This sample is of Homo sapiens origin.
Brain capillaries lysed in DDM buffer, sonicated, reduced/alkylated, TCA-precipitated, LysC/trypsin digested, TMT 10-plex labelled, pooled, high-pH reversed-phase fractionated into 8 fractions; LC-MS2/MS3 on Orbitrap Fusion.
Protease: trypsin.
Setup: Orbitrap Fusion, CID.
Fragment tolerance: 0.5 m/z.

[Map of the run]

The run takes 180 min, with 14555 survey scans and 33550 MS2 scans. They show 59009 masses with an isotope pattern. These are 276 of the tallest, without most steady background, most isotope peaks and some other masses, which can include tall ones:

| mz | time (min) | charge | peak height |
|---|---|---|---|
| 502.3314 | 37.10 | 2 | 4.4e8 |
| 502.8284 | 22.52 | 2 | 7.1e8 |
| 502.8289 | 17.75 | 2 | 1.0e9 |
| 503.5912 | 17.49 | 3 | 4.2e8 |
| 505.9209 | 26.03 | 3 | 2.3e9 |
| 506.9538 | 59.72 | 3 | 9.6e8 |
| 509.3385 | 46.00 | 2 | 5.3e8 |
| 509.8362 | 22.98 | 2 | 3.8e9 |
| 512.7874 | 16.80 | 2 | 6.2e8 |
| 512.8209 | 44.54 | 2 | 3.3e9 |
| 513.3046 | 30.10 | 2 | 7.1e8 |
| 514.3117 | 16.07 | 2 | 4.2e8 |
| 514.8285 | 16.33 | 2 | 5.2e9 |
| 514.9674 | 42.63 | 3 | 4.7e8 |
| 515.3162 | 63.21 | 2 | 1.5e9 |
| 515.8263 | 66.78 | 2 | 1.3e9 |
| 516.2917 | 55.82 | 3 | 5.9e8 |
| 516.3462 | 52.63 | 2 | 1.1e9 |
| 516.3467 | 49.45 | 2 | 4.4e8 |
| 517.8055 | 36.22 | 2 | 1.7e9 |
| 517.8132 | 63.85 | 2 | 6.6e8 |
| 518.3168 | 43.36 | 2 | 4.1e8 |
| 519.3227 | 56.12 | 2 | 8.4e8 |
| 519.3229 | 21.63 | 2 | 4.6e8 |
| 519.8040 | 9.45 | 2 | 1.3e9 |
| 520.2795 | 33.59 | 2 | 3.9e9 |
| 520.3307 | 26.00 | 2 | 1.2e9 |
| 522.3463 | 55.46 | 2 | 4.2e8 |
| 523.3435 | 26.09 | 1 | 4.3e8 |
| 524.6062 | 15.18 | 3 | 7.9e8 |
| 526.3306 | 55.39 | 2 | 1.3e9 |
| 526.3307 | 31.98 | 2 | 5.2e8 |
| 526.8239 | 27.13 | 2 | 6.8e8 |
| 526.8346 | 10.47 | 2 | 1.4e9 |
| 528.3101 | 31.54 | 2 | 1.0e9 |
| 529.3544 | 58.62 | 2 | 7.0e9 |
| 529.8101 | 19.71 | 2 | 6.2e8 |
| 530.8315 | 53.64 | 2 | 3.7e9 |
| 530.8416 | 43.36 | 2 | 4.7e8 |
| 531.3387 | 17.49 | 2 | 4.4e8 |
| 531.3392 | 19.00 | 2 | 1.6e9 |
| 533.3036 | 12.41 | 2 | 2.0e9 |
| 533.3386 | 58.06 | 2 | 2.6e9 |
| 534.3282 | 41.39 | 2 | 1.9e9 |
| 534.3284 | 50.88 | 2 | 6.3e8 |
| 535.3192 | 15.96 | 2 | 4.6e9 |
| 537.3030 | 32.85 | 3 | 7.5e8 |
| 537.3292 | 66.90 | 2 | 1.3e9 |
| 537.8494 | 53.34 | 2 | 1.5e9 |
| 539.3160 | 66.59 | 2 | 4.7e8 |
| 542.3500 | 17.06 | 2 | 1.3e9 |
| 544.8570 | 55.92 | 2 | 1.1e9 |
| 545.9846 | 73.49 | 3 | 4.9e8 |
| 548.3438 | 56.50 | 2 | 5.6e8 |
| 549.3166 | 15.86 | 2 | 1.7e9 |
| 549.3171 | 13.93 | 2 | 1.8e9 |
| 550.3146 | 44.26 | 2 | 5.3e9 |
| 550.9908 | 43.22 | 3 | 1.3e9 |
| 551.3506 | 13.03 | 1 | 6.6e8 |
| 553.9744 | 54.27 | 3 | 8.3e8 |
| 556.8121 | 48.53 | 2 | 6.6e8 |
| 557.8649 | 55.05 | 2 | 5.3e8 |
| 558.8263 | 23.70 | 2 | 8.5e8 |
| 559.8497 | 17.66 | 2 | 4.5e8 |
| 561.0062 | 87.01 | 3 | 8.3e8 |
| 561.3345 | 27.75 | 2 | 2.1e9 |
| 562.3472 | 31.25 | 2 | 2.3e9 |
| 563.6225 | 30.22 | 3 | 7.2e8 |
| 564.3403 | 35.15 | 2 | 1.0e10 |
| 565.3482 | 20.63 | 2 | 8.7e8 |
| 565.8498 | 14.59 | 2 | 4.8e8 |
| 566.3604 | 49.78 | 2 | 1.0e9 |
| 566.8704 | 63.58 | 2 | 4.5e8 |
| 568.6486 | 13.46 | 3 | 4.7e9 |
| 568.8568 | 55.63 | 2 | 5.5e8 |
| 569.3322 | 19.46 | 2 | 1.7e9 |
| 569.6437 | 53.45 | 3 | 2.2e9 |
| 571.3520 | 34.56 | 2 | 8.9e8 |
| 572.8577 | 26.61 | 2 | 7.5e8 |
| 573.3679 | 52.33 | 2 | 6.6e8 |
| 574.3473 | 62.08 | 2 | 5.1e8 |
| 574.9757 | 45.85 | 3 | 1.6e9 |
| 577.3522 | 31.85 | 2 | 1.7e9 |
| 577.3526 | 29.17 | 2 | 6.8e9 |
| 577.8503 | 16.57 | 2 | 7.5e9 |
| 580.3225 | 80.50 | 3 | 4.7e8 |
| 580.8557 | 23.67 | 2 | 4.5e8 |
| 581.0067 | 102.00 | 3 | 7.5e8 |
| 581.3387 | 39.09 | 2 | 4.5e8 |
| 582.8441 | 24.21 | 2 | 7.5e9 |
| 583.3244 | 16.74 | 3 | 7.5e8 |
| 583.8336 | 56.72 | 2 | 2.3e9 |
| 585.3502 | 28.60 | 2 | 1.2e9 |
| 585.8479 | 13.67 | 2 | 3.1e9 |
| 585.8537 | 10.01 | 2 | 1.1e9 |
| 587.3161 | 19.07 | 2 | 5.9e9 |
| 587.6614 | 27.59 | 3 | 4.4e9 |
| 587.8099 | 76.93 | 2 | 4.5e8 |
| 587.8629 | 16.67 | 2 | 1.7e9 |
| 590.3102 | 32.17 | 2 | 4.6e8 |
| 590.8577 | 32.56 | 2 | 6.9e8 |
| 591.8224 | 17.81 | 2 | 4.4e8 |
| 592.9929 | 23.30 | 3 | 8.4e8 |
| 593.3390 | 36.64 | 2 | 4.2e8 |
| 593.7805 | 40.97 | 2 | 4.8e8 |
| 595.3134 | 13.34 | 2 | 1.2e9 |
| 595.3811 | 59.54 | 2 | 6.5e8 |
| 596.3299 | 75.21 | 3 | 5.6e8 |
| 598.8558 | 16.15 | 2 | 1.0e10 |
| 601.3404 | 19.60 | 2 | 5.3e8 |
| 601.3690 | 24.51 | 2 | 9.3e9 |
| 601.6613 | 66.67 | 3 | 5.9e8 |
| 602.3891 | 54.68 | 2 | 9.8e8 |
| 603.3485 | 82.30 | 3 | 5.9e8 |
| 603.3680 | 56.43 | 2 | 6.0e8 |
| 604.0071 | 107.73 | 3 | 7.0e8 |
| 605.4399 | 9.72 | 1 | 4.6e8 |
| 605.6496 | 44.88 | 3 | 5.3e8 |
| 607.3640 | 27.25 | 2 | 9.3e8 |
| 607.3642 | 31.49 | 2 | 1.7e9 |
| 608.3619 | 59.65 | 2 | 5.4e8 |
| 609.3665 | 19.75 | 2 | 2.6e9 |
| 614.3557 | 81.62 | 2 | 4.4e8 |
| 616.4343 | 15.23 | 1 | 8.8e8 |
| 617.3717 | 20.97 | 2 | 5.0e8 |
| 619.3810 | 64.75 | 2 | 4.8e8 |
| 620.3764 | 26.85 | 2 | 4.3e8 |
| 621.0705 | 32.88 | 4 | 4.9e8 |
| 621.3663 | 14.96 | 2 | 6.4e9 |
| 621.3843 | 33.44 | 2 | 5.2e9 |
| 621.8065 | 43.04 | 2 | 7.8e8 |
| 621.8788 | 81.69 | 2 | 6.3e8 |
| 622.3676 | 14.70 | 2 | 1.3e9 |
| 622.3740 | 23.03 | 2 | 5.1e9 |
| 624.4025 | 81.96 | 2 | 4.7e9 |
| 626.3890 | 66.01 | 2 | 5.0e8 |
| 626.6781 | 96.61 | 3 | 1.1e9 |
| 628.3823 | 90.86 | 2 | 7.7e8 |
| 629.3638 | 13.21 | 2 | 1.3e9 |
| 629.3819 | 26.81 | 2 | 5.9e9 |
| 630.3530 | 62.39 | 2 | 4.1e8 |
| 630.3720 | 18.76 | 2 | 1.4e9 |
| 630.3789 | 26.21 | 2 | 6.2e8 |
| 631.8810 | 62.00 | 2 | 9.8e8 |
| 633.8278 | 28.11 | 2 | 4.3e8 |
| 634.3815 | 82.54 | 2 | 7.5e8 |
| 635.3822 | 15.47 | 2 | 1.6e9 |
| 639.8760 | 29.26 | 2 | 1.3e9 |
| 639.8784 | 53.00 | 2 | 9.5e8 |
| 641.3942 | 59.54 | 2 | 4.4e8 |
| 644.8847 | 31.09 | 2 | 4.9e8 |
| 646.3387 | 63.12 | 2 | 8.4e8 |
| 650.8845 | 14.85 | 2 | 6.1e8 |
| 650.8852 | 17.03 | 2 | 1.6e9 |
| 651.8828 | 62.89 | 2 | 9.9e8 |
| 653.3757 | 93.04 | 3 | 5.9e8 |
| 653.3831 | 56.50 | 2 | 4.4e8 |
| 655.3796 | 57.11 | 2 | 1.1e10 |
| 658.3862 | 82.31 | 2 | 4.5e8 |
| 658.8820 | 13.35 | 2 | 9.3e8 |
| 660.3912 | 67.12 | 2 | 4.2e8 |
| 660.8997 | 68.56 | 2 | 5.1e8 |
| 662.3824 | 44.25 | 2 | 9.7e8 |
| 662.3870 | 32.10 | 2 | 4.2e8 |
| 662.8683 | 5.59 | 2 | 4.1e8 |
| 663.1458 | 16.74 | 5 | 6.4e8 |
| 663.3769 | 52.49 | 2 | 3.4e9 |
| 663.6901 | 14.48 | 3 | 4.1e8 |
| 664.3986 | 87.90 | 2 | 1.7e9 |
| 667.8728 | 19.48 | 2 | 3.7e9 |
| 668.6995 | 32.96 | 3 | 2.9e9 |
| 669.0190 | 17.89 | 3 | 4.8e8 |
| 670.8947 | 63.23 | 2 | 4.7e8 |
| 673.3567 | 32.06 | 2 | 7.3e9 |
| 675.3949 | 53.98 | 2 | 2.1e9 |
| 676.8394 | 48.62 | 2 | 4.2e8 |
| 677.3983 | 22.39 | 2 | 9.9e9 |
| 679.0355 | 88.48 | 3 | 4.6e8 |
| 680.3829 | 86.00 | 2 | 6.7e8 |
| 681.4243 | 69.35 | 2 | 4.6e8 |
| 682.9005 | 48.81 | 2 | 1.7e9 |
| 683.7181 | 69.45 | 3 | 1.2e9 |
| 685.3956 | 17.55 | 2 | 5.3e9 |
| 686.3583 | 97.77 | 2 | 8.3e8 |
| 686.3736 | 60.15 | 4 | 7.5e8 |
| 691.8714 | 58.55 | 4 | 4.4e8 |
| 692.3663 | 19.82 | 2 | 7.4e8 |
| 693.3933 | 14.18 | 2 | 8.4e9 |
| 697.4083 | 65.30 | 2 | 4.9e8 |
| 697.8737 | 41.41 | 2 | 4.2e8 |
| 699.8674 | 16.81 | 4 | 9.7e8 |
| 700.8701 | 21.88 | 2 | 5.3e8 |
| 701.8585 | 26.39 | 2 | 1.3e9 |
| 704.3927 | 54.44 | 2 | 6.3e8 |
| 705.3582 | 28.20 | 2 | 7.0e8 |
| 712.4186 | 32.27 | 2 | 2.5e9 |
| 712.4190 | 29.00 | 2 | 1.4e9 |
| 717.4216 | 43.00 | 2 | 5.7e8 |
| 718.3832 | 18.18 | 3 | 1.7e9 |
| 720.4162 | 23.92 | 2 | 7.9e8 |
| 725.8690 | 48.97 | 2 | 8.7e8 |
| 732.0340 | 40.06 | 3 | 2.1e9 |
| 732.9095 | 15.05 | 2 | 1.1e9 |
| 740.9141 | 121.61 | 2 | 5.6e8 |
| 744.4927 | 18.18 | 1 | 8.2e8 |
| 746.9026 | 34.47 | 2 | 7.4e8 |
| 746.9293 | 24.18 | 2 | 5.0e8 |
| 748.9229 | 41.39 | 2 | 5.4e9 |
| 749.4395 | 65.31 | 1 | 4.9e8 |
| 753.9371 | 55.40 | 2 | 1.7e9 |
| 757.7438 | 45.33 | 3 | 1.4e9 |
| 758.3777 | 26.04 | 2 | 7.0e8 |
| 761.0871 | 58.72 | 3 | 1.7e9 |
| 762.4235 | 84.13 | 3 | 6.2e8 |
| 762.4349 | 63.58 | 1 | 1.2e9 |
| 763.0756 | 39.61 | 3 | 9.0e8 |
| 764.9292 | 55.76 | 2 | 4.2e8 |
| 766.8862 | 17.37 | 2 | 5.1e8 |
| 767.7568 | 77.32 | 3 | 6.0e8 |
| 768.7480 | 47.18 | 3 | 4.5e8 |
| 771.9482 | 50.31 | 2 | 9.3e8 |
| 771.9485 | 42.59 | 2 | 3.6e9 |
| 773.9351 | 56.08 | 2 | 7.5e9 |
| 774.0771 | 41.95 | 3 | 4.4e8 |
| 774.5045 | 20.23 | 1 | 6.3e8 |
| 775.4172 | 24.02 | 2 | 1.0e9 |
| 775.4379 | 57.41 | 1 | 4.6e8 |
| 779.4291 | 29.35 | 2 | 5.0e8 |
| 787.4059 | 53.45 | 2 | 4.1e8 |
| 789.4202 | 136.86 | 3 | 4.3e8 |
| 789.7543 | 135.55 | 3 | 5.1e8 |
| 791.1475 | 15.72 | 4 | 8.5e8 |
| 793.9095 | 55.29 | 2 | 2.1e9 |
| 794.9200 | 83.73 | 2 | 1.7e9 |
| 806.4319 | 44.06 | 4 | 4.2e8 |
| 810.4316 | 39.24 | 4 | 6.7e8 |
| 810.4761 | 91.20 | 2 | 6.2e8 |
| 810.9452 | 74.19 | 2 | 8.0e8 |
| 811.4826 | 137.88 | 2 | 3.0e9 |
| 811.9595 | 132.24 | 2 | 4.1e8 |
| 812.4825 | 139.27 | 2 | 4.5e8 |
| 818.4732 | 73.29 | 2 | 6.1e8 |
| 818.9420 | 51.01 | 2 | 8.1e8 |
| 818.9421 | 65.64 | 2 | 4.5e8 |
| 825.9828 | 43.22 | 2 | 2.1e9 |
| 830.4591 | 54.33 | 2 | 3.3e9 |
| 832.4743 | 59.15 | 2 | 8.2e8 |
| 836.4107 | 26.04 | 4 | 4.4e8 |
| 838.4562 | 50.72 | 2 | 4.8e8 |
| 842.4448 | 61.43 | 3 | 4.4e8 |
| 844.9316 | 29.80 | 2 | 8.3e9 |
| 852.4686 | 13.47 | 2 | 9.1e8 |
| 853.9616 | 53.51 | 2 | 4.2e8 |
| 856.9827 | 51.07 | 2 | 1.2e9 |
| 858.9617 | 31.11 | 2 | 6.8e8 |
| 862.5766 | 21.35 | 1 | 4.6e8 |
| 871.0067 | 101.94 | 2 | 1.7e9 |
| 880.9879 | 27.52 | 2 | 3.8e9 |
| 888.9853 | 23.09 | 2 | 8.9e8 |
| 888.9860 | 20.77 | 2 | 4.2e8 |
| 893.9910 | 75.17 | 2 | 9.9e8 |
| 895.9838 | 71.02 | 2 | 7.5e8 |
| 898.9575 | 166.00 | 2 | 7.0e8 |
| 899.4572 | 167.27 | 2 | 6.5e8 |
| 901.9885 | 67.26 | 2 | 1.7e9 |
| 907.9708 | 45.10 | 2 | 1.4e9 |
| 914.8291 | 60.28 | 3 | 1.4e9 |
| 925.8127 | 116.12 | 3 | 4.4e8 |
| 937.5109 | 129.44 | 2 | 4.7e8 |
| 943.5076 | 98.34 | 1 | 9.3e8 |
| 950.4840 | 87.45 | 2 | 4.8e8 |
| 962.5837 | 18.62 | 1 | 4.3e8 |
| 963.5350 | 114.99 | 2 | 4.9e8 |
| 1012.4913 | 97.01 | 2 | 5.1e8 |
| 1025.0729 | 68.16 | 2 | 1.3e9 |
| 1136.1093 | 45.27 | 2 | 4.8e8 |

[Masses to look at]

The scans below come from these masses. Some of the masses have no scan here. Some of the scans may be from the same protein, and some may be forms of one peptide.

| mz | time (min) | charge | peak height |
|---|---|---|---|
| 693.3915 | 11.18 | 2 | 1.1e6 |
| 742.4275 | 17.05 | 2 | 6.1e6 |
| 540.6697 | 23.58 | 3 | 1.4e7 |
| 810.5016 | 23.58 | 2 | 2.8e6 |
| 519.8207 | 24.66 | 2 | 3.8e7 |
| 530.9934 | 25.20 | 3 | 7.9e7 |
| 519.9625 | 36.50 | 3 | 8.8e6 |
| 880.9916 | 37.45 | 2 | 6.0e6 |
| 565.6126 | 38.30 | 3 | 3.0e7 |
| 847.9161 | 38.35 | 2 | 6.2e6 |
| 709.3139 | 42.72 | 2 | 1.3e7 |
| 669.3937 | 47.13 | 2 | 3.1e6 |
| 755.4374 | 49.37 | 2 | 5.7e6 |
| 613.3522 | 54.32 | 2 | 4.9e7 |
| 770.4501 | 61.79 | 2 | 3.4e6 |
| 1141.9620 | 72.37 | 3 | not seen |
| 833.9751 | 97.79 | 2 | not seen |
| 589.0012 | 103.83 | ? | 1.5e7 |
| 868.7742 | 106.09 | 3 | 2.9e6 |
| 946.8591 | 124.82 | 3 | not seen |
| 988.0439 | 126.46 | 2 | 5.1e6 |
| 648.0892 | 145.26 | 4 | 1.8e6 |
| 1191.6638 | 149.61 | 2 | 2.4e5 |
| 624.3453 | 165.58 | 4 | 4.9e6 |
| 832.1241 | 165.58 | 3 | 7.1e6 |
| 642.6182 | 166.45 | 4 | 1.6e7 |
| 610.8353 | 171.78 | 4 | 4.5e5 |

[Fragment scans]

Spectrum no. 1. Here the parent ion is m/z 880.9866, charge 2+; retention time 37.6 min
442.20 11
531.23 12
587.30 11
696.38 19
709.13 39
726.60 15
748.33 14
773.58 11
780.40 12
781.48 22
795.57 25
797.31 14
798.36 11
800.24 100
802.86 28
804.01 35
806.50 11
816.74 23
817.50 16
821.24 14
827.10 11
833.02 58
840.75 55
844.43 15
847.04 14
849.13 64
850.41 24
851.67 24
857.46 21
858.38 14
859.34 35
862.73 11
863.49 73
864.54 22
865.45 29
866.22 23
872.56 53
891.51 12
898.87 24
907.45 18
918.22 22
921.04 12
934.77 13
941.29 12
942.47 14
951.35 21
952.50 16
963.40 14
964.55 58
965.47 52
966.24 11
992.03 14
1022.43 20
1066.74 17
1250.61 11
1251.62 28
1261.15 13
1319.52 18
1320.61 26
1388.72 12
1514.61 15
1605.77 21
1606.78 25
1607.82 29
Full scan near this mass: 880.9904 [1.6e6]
Top candidate: (+229.16)-GSHGQTPSPGALPLGR
Confidence: 0.90
Fragment annotation:
y4	442.20
y10	964.55
y13	1250.61
b5	696.38
b6	797.31
b12	1319.52
b13++	709.13
y9-NH3	850.41
b8-H2O	963.40
y8 or b6-NH3	780.40

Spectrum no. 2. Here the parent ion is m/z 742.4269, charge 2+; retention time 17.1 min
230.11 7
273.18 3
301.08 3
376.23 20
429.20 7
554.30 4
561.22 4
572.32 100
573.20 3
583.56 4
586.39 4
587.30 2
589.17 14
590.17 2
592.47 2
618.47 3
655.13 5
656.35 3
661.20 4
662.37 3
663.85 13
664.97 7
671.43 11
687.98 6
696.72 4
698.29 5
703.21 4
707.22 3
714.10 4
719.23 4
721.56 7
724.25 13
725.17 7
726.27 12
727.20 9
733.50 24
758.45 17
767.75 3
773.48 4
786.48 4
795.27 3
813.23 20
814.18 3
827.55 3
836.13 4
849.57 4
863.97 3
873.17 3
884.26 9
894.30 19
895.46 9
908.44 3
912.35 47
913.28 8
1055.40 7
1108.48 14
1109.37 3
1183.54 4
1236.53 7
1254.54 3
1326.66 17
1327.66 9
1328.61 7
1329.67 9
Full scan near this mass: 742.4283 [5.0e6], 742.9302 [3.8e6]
Top candidate: (+229.16)-AQC(+57.02)HSVPVK(+229.16)
Confidence: 0.99
Fragment annotation:
y1	376.23
y3	572.32
y4	671.43
y5	758.45
y6	895.46
y8	1183.54
b1	301.08
b2	429.20
b3	589.17
b4	726.27
b5	813.23
b6	912.35
b8	1108.48
y3-H2O	554.30
b5-H2O	795.27
b6-H2O	894.30
a1	273.18
a3	561.22
a4	698.29
precursor-H2O++	733.50
y3 isotope	573.20
b3 isotope	590.17
b5 isotope	814.18
b6 isotope	913.28
b8 isotope	1109.37

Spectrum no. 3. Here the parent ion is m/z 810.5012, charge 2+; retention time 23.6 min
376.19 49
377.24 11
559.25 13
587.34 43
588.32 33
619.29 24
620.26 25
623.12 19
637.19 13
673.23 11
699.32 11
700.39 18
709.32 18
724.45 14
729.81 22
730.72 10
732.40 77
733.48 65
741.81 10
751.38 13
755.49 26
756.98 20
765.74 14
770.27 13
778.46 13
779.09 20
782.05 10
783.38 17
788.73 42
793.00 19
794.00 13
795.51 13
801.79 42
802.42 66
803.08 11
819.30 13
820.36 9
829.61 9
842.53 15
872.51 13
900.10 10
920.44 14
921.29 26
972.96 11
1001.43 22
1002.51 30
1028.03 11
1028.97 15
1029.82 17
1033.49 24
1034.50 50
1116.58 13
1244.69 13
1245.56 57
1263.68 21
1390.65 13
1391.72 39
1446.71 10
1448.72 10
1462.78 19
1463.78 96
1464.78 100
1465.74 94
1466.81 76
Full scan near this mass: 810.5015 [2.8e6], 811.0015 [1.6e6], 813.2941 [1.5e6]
Top candidate: (+229.16)-K(+229.16)LTAENEK(+229.16)
Confidence: 0.99
Fragment annotation:
y1	376.19
y3	619.29
y5	819.30
y6	920.44
y7	1033.49
b1	587.34
b2	700.39
b4	872.51
b5	1001.43
b7	1244.69
b3-H2O	783.38
precursor-H2O++	801.79
y1 isotope	377.24

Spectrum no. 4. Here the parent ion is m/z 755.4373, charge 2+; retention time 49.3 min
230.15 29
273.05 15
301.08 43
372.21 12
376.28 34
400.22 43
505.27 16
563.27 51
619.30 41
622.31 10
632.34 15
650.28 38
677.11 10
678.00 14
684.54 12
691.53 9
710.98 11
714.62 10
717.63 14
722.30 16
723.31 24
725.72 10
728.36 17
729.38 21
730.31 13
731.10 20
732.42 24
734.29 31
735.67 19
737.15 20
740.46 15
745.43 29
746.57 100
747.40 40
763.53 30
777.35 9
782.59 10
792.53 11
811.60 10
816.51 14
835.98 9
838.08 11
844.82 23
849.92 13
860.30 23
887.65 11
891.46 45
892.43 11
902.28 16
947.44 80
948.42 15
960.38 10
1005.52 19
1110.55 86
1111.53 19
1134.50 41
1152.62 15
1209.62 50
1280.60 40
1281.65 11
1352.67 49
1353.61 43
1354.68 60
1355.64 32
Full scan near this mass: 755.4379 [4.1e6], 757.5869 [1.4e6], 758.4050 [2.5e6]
Top candidate: (+229.16)-AVYSIQNEK(+229.16)
Confidence: 0.99
Fragment annotation:
y1	376.28
y2	505.27
y3	619.30
y4	747.40
y6	947.44
y7	1110.55
y8	1209.62
b1	301.08
b2	400.22
b3	563.27
b4	650.28
b5	763.53
b6	891.46
b7	1005.52
b8	1134.50
y4-H2O	729.38
b4-H2O	632.34
b5-H2O	745.43
a2	372.21
a4	622.31
precursor-H2O++	746.57
b6 isotope	892.43
y6 isotope	948.42
y7 isotope	1111.53

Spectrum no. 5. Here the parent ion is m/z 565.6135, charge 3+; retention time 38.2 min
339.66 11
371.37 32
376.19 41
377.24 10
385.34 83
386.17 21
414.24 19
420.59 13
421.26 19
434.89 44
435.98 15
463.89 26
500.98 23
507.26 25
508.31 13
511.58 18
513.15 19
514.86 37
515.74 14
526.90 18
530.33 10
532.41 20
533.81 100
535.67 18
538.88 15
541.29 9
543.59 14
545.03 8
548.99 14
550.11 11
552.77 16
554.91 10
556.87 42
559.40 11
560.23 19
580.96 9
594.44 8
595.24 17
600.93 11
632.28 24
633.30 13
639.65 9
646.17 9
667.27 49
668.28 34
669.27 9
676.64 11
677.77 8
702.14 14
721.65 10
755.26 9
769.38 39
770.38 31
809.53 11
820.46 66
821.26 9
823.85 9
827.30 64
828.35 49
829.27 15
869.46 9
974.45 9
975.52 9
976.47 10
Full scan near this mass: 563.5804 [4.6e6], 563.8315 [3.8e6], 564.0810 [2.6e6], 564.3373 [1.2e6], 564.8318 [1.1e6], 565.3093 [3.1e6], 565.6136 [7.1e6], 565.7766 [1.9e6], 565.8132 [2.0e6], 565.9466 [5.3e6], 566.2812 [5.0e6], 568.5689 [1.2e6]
Top candidate: (+229.16)-ELC(+57.02)HVC(+57.02)C(+57.02)MK(+229.16)
Confidence: 0.99
Fragment annotation:
y1	376.19
y2	507.26
y3	667.27
y4	827.30
y4++	414.24
y5++	463.89
y6++	532.41
b3	632.28
b4	769.38
b4++	385.34
b5++	434.89
b6++	514.86
y1 isotope	377.24
b3 isotope	633.30

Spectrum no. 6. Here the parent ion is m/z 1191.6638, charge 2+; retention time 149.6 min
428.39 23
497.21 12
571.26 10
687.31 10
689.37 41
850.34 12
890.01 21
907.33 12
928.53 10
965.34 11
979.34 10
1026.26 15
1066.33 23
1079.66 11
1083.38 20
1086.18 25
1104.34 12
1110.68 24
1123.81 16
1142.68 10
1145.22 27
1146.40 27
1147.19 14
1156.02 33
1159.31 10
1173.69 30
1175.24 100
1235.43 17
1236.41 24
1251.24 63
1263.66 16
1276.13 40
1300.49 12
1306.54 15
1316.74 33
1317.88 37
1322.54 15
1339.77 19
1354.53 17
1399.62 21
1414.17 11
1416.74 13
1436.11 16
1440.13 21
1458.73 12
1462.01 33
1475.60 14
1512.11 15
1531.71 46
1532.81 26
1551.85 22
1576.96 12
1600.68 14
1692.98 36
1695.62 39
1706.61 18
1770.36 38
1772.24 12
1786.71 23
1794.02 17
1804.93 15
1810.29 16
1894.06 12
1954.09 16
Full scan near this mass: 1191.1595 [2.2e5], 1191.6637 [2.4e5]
Top candidate: (+229.16)-VVC(+57.02)VYGGTGISEQIAELK(+229.16) picked at isotope +1
Confidence: 0.99
Fragment annotation:
y4	689.37
y8	1146.40
y10	1316.74
y13	1531.71
y15	1794.02
y16	1954.09
b2	428.39
b4	687.31
b5	850.34
b6	907.33
b11	1322.54
b14	1692.98
y13 isotope	1532.81

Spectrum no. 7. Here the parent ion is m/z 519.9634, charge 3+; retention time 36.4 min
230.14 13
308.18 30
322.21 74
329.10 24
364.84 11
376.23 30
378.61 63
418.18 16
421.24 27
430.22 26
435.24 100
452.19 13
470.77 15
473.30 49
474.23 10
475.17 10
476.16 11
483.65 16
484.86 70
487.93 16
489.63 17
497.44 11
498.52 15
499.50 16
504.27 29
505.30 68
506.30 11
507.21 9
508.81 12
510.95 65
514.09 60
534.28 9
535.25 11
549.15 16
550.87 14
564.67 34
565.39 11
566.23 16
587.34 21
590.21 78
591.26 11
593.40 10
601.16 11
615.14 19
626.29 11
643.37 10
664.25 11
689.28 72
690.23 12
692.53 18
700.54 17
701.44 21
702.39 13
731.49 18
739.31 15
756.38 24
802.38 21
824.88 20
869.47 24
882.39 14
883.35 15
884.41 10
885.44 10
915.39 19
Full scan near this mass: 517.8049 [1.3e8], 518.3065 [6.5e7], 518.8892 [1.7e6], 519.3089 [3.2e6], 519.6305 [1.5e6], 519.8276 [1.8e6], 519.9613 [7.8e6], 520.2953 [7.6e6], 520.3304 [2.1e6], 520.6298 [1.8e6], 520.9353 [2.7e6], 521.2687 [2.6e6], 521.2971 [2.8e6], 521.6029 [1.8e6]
Top candidate: (+229.16)-RGAEIIVC(+57.02)TPGR
Confidence: 0.99
Fragment annotation:
y3	329.10
y4	430.22
y5	590.21
y6	689.28
y7	802.38
y8	915.39
b4	643.37
b4++	322.21
b5	756.38
b5++	378.61
b6	869.47
b6++	435.24
b7++	484.86
b8++	564.67
b11++	692.53
b4-NH3	626.29
precursor-H2O+++	514.09
y5 isotope	591.26
y6 isotope	690.23

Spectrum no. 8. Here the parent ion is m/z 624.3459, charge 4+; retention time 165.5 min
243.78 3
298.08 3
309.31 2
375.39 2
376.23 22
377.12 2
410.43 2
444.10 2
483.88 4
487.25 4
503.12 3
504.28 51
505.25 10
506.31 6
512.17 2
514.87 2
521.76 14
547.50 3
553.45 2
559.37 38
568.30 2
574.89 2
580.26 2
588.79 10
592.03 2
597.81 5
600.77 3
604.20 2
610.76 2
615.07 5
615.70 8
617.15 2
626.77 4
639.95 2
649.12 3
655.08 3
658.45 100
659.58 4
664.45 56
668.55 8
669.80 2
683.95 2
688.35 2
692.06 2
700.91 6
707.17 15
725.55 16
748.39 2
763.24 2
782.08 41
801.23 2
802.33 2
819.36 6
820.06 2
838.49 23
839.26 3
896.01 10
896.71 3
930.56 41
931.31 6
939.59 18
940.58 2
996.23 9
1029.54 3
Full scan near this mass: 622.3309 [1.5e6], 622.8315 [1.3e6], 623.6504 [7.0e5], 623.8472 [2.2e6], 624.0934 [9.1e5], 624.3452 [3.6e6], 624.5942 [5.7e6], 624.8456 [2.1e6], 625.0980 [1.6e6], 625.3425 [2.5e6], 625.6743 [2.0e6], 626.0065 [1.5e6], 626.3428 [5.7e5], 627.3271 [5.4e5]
Top candidate: (+229.16)-SYRDDIDLQNLIDSLQK(+229.16)
Confidence: 0.99
Fragment annotation:
y1	376.23
y2	504.28
y3++	309.31
y5	819.36
y10++	700.91
b8++	604.20
b9++	668.55
b10++	725.55
b11++	782.08
b12++	838.49
b13++	896.01
b14++	939.59
b15++	996.23
y2-NH3	487.25
y1 isotope	377.12
y2 isotope	505.25

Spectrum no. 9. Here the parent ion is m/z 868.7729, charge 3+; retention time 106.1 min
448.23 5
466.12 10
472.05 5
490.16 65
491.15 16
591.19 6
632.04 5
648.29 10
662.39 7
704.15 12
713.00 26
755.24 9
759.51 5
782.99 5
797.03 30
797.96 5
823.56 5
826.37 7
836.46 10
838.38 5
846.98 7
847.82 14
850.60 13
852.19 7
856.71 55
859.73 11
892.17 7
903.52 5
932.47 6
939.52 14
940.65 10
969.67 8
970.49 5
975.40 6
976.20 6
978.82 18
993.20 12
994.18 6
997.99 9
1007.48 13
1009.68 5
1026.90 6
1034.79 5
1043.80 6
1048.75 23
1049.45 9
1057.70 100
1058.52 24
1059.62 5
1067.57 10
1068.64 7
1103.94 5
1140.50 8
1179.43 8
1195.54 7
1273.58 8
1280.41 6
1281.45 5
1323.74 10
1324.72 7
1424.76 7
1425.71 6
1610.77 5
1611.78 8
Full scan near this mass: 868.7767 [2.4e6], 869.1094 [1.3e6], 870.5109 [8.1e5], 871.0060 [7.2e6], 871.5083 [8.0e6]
Top candidate: (+229.16)-LLQNQIQQQTWTDEGTPSMR picked at isotope +1
Confidence: 0.90
Fragment annotation:
y4	490.16
y5	591.19
y6	648.29
y10	1179.43
y11	1280.41
b5	826.37
b6	939.52
b7	1067.57
b8	1195.54
b9	1323.74
b10	1424.76
b10++	713.00
b11	1610.77
b12++	856.71
b14++	978.82
b15++	1007.48
b16++	1057.70
y9-H2O	975.40
b11-H2O++	797.03
b14-H2O++	969.67
b15-H2O++	997.99
b16-H2O++	1048.75
b18-H2O++	1140.50
y4 isotope	491.15
b6 isotope	940.65
b7 isotope	1068.64
y11 isotope	1281.45
b9 isotope	1324.72
b10 isotope	1425.71

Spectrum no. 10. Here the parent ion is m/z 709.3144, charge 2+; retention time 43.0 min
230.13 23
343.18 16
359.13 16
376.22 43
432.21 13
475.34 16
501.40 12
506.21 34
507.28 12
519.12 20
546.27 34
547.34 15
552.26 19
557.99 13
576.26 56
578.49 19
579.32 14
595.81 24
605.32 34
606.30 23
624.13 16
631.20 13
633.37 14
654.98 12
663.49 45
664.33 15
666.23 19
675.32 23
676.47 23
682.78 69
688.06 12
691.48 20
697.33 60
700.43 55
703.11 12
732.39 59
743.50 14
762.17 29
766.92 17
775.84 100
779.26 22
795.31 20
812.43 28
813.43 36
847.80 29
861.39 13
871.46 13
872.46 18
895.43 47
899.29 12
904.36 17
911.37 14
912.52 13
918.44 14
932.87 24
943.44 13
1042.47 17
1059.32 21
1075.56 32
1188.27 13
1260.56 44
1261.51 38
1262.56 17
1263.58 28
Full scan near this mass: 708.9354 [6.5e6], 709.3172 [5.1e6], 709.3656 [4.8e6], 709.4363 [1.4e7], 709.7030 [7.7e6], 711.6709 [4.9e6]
Top candidate: (+229.16)-EC(+57.02)FLC(+57.02)SGC(+57.02)R
Confidence: 0.90
Fragment annotation:
y7	899.29
y8	1059.32
b1	359.13
b2	519.12
b3	666.23
b4	779.26
y8-NH3	1042.47
precursor-H2O++	700.43

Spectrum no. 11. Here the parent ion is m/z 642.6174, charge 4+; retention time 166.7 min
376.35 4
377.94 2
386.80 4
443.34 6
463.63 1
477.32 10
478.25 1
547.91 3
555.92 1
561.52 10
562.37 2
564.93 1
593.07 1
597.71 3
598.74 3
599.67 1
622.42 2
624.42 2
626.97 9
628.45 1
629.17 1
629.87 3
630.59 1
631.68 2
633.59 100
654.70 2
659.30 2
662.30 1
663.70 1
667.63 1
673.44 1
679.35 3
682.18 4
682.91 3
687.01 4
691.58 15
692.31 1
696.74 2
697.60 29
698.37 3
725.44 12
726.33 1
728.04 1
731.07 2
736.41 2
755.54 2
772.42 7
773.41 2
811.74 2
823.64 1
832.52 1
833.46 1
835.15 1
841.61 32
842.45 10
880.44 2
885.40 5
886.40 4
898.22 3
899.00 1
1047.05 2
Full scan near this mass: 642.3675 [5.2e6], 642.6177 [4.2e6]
Top candidate: unassigned

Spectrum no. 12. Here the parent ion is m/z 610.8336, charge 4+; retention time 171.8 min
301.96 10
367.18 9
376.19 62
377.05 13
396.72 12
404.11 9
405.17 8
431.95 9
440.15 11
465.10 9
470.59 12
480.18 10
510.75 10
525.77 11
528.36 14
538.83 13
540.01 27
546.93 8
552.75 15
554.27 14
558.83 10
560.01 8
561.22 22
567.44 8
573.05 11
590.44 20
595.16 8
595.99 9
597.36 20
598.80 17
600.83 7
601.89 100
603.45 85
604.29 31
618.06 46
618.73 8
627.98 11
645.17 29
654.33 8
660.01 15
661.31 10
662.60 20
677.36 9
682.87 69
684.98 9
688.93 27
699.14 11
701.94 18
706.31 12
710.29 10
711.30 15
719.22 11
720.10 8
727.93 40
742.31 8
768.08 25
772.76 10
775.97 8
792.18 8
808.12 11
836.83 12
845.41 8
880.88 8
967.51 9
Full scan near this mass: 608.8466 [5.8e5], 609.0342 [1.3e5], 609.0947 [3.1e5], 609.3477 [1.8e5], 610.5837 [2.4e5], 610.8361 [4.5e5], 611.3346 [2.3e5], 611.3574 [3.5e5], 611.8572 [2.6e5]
Top candidate: (+229.16)-FNGEDIDTISPTLGFNIK(+229.16) picked at isotope +1
Confidence: 0.95
Fragment annotation:
y1	376.19
y10++	660.01
y12++	768.08
b4	677.36
b5	792.18
b9++	618.06
b10++	661.31
b14++	845.41
y3 or y9++	603.45
y11++ or b11++	710.29

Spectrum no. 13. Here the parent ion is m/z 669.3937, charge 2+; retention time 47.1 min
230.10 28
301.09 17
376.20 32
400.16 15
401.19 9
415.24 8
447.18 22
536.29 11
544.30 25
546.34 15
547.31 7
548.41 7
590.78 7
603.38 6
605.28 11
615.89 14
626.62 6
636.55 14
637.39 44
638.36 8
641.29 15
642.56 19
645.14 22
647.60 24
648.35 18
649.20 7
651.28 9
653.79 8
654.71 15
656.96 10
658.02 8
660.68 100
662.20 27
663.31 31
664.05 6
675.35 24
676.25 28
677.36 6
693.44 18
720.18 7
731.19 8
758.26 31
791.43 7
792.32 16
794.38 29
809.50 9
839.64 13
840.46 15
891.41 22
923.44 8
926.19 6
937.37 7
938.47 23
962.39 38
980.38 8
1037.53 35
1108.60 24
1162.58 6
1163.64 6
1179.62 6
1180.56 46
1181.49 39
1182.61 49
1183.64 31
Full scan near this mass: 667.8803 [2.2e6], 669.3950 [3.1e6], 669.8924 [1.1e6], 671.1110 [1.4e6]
Top candidate: (+229.16)-ANETFVAK(+229.16)
Confidence: 0.99
Fragment annotation:
y1	376.20
y2	447.18
y3	546.34
y4	693.44
y5	794.38
y6	923.44
y7	1037.53
b1	301.09
b2	415.24
b3	544.30
b4	645.14
b5	792.32
b6	891.41
b7	962.39
precursor-H2O++	660.68
y3 isotope	547.31

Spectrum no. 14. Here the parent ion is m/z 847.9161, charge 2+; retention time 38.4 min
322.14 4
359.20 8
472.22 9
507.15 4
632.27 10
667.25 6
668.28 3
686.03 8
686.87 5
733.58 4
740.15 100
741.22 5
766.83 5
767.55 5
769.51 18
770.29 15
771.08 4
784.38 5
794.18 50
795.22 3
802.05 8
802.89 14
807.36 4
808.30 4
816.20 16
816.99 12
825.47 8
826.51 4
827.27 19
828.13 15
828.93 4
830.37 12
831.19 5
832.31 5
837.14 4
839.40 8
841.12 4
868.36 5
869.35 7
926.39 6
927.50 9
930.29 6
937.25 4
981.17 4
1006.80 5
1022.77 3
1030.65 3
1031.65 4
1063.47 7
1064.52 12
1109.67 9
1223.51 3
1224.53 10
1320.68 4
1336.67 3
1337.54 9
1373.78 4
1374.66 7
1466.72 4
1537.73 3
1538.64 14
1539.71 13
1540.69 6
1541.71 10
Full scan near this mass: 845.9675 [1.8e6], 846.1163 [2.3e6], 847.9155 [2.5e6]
Same neutral mass as scan 5, at another charge and at about the same time. The peaks in common include that scan's b3, b4, y2, y3 and y4.
Top candidate: (+229.16)-ELC(+57.02)HVC(+57.02)C(+57.02)MK(+229.16)
Confidence: 0.90
Fragment annotation:
y2	507.15
y3	667.25
y4	827.27
y5	926.39
y6	1063.47
y7	1223.51
y8	1336.67
b1	359.20
b2	472.22
b3	632.27
b4	769.51
b5	868.36
y3 isotope	668.28

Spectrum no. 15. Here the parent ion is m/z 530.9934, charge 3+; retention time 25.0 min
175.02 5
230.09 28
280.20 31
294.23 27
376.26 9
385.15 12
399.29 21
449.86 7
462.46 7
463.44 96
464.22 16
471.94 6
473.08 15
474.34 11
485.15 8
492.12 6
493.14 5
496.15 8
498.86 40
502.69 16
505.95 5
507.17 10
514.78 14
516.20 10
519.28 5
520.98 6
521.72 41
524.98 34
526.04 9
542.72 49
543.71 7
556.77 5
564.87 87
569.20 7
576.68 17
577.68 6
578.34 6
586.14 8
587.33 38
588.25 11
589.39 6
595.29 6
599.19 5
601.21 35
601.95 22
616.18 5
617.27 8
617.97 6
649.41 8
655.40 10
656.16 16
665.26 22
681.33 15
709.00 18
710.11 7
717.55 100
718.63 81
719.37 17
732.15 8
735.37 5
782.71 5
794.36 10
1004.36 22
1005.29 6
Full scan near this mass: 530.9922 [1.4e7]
Top candidate: (+229.16)-K(+229.16)PIESDSK(+229.16)
Confidence: 0.99
Fragment annotation:
y1	376.26
y3	578.34
y4	665.26
y5	794.36
y7	1004.36
y7++	502.69
b1	587.33
b1++	294.23
b3++	399.29
b5++	507.17
b6++	564.87
y2 or b4++	463.44
precursor-H2O+++	524.98
b1 isotope	588.25
y7 isotope	1005.29

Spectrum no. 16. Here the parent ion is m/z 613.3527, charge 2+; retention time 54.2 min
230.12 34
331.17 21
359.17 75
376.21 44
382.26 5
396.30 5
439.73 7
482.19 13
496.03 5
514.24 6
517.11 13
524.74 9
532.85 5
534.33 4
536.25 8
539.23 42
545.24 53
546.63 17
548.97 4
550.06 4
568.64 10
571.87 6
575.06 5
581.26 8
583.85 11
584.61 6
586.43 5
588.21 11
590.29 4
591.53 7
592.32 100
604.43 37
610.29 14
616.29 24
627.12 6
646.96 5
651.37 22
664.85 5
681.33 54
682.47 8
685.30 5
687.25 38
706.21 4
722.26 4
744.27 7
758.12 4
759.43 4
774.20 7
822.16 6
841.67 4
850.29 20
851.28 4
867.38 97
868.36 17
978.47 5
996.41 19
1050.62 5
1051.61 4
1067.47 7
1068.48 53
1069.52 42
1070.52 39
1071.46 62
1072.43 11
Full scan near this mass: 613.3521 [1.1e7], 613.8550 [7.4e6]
Top candidate: (+229.16)-EVSAAHRAR
Confidence: 0.35
Could also be: none of these - 0.65
Fragment annotation:
y4	539.23
y5	610.29
y6	681.33
y8	867.38
b1	359.17
b3	545.24
b4	616.29
b5	687.25
a1	331.17
precursor-H2O++	604.43
y6 isotope	682.47
y8 isotope	868.36

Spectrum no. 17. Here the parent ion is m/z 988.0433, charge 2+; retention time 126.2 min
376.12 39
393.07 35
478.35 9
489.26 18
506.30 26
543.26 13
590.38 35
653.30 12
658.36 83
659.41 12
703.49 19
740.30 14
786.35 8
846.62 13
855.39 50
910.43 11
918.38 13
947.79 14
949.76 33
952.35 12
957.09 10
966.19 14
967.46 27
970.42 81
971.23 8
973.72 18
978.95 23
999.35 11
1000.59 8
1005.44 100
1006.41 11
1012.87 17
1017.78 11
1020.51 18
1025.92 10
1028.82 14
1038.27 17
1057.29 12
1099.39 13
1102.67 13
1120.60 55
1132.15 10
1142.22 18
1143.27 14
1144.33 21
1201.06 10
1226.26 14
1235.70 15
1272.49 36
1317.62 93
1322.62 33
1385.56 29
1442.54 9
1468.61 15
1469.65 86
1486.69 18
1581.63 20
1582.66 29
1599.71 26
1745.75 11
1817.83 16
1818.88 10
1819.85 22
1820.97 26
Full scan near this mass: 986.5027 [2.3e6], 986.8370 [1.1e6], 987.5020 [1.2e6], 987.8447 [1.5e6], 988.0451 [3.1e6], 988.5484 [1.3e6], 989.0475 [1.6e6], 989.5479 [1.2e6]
Top candidate: (+229.16)-YIFSDDSSQLTIK(+229.16)
Confidence: 0.99
Fragment annotation:
y1	376.12
y2	489.26
y3	590.38
y4	703.49
y6	918.38
y7	1005.44
y8	1120.60
y9	1235.70
y10	1322.62
y11	1469.65
b1	393.07
b2	506.30
b3	653.30
b4	740.30
b5	855.39
b6	970.42
b7	1057.29
b8	1144.33
b9	1272.49
b10	1385.56
b11	1486.69
b12	1599.71
b6-H2O	952.35
b11-H2O	1468.61
b12-H2O	1581.63
a2	478.35
y12 or b12-NH3	1582.66
precursor-H2O++	978.95
b6 isotope	971.23
y7 isotope	1006.41

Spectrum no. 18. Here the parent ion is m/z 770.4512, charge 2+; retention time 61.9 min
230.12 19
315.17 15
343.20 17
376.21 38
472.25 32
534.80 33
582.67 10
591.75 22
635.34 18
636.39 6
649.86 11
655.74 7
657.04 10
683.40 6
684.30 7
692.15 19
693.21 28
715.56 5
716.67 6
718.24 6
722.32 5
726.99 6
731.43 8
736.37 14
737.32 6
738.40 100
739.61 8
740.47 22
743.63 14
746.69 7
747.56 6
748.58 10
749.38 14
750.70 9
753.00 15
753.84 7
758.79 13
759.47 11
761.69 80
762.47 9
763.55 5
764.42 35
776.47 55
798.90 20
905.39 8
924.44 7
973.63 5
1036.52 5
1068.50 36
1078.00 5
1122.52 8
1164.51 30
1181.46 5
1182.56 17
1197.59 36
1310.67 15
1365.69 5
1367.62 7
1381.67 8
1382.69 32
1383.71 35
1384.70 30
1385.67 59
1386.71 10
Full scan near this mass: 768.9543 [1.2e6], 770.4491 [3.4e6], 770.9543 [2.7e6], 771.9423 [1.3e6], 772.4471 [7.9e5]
Top candidate: (+229.16)-IEYEPFRK(+229.16)
Confidence: 0.99
Fragment annotation:
y1	376.21
y4	776.47
y5	905.39
y6	1068.50
y6++	534.80
y7	1197.59
b1	343.20
b2	472.25
b3	635.34
b4	764.42
b7	1164.51
y4-NH3	759.47
a1	315.17
a4	736.37
precursor-H2O++	761.69
b3 isotope	636.39

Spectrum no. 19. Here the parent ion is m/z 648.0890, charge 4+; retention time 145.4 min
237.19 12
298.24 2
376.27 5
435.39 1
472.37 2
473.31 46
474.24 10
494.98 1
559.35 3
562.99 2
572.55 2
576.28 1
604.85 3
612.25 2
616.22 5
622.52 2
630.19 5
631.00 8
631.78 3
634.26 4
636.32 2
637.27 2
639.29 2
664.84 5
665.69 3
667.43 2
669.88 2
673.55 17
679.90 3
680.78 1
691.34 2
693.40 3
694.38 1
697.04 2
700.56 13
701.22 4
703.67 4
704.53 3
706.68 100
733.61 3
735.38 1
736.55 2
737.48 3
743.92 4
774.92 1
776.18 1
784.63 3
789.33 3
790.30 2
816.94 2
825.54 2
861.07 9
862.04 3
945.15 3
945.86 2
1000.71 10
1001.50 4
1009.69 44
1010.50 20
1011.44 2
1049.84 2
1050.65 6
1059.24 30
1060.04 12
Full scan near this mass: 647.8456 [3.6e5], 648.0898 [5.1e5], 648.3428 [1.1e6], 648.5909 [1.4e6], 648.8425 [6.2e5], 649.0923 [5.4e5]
Top candidate: LNDGHFMPVLGFGTYAPAEVPK(+229.16)
Confidence: 0.99
Fragment annotation:
y1	376.27
y2	473.31
y2++	237.19
y12++	733.61
b10++	562.99
b12++	664.84
b13++	693.40
b16++	861.07
b19++	1009.69
b20++	1059.24
b19-H2O++	1000.71
y2 isotope	474.24

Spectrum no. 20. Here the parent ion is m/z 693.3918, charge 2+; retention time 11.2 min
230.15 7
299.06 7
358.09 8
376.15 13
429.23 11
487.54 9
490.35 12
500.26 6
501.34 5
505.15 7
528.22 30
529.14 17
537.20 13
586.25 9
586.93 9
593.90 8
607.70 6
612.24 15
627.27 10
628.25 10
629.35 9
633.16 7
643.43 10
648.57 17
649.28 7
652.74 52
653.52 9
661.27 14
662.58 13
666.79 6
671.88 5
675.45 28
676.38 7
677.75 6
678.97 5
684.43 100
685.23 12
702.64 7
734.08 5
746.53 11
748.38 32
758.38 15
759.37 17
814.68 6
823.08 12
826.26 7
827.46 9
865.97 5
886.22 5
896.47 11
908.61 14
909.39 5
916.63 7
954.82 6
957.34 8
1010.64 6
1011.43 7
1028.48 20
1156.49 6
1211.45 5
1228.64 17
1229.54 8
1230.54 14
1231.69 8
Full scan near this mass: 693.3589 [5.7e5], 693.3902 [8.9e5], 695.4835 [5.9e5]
Top candidate: (+229.16)-QAAQMHNK(+229.16)
Confidence: 0.99
Fragment annotation:
y1	376.15
y2	490.35
y3	627.27
y4	758.38
y6	957.34
y7	1028.48
b2	429.23
b3	500.26
b5	759.37
b6	896.47
y7-NH3	1011.43
precursor-H2O++	684.43

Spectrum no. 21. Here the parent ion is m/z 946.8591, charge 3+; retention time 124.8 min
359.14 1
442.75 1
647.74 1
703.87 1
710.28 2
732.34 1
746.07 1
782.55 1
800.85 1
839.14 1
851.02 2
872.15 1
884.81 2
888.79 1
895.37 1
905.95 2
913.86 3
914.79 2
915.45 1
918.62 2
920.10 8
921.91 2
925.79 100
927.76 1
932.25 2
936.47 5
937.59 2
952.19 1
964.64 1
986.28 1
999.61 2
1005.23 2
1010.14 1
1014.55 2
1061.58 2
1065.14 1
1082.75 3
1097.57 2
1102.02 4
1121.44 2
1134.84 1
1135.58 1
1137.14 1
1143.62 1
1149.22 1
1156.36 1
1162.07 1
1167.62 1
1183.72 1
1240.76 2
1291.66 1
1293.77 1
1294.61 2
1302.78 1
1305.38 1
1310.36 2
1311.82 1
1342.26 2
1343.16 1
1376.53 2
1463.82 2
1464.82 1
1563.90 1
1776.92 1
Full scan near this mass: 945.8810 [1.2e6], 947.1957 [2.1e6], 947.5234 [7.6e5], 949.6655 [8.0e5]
Top candidate: (+229.16)-EASM(+15.99)EGIVTIVGLK(+229.16)PETTYAVR
Confidence: 0.90
Fragment annotation:
y8	936.47
y8 isotope	937.59

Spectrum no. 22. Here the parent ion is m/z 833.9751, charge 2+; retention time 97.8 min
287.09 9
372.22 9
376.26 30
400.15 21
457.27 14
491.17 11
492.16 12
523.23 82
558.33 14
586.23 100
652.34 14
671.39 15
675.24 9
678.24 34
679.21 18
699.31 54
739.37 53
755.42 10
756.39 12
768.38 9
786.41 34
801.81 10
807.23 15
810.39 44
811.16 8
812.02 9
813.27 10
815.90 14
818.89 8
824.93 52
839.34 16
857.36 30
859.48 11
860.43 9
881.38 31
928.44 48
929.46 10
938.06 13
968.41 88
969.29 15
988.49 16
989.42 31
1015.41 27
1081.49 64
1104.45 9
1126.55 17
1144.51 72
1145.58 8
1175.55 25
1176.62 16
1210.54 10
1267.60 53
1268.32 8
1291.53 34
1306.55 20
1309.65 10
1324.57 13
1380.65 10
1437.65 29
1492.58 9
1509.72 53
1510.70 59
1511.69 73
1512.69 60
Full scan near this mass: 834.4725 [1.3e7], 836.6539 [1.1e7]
Top candidate: (+229.16)-GLGEISAASEFK(+229.16)
Confidence: 0.99
Fragment annotation:
y1	376.26
y2	523.23
y3	652.34
y4	739.37
y5	810.39
y6	881.38
y7	968.41
y8	1081.49
y9	1210.54
y10	1267.60
y11	1380.65
b1	287.09
b2	400.15
b3	457.27
b4	586.23
b5	699.31
b6	786.41
b7	857.36
b8	928.44
b9	1015.41
b10	1144.51
b11	1291.53
b6-H2O	768.38
b7-H2O	839.34
b10-H2O	1126.55
a2	372.22
a4	558.33
a5	671.39
precursor-H2O++	824.93
b8 isotope	929.46
y7 isotope	969.29
b10 isotope	1145.58

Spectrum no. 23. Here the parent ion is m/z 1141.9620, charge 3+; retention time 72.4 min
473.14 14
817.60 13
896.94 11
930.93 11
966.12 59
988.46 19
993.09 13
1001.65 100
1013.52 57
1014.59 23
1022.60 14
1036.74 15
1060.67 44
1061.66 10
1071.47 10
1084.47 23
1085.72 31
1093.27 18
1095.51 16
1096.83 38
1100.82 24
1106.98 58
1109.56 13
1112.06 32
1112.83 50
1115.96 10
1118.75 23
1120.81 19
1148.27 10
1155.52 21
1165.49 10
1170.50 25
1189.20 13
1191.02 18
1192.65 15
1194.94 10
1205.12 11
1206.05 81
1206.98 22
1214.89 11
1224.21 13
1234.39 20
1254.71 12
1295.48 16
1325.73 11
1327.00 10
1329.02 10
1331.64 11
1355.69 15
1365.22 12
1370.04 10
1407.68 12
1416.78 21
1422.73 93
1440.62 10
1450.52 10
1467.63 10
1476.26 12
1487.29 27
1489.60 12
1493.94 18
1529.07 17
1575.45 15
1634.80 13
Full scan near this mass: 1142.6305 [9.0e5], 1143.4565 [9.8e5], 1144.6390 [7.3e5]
Top candidate: (+229.16)-ALQRPSAAAPQAENGPAAAPAVAAPAATEAPK(+229.16)
Confidence: 0.90
Fragment annotation:
y2	473.14
y8	1013.52
y9	1084.47
y10	1155.52
y12	1325.73
y13	1422.73
y14	1493.94
y23++	1165.49
b9	1095.51
b10	1192.65
b14	1634.80
b17++	930.93
b18++	966.12
b19++	1001.65
b21++	1085.72
b23++	1170.50
b24++	1206.05
b29++	1440.62
b30++	1476.26
y11 or b25++	1254.71
y8 isotope	1014.59

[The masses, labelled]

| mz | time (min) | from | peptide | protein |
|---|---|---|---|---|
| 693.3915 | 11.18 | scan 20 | (+229.16)-QAAQMHNK(+229.16) | FRYL |
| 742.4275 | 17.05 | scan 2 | (+229.16)-AQC(+57.02)HSVPVK(+229.16) | PLAT |
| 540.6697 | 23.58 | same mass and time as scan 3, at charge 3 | (+229.16)-K(+229.16)LTAENEK(+229.16) | CDC42BPB |
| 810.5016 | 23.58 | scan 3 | (+229.16)-K(+229.16)LTAENEK(+229.16) | CDC42BPB |
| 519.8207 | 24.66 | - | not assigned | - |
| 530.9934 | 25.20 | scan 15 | (+229.16)-K(+229.16)PIESDSK(+229.16) | FHL5 |
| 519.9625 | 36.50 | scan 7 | (+229.16)-RGAEIIVC(+57.02)TPGR | DDX46 |
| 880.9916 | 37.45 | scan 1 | (+229.16)-GSHGQTPSPGALPLGR | SYN1 |
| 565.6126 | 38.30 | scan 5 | (+229.16)-ELC(+57.02)HVC(+57.02)C(+57.02)MK(+229.16) | ADAM10 |
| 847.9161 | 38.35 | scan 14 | (+229.16)-ELC(+57.02)HVC(+57.02)C(+57.02)MK(+229.16) | ADAM10 |
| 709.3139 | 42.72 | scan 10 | (+229.16)-EC(+57.02)FLC(+57.02)SGC(+57.02)R | FHL5 |
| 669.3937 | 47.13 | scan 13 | (+229.16)-ANETFVAK(+229.16) | FHL1 (or a close relative) |
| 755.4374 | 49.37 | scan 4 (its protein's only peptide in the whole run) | (+229.16)-AVYSIQNEK(+229.16) | PLSCR4 (rests on one peptide) |
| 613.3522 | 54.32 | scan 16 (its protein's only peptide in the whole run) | (+229.16)-EVSAAHRAR (only a guess) | DNMT3A, if the peptide is right (rests on one peptide) |
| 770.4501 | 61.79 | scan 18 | (+229.16)-IEYEPFRK(+229.16) | DDX46 |
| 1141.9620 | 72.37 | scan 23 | (+229.16)-ALQRPSAAAPQAENGPAAAPAVAAPAATEAPK(+229.16) | SART3 |
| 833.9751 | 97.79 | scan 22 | (+229.16)-GLGEISAASEFK(+229.16) | NCAM1 |
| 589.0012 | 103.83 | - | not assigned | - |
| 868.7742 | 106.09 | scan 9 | (+229.16)-LLQNQIQQQTWTDEGTPSMR picked at isotope +1 | LNPEP |
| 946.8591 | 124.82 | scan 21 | (+229.16)-EASM(+15.99)EGIVTIVGLK(+229.16)PETTYAVR | NCAM1 |
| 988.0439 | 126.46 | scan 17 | (+229.16)-YIFSDDSSQLTIK(+229.16) | NCAM1 |
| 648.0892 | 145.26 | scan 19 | LNDGHFMPVLGFGTYAPAEVPK(+229.16) | AKR1C1 (or a close relative) |
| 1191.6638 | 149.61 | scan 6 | (+229.16)-VVC(+57.02)VYGGTGISEQIAELK(+229.16) picked at isotope +1 | DDX46 |
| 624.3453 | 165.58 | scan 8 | (+229.16)-SYRDDIDLQNLIDSLQK(+229.16) | TSPAN14 |
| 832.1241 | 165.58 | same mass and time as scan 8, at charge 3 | (+229.16)-SYRDDIDLQNLIDSLQK(+229.16) | TSPAN14 |
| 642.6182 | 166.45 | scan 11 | not assigned | - |
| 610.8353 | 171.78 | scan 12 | (+229.16)-FNGEDIDTISPTLGFNIK(+229.16) picked at isotope +1 | ARL2 |

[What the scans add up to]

- Scans 6, 7 and 18: 3 peptides of Probable ATP-dependent RNA helicase DDX46 (DDX46, Q7L014). These scans cover residues 326-333 and 476-505 of its 1031 residues.
- Scans 10 and 15: 2 peptides of Four and a half LIM domains protein 5 (FHL5, Q5TD97). These scans cover residues 46-53 and 185-193 of its 284 residues.
- Scans 17, 21 and 22: 3 peptides of Neural cell adhesion molecule 1 (NCAM1, P13591). These scans cover residues 263-275, 564-585 and 593-604 of its 858 residues.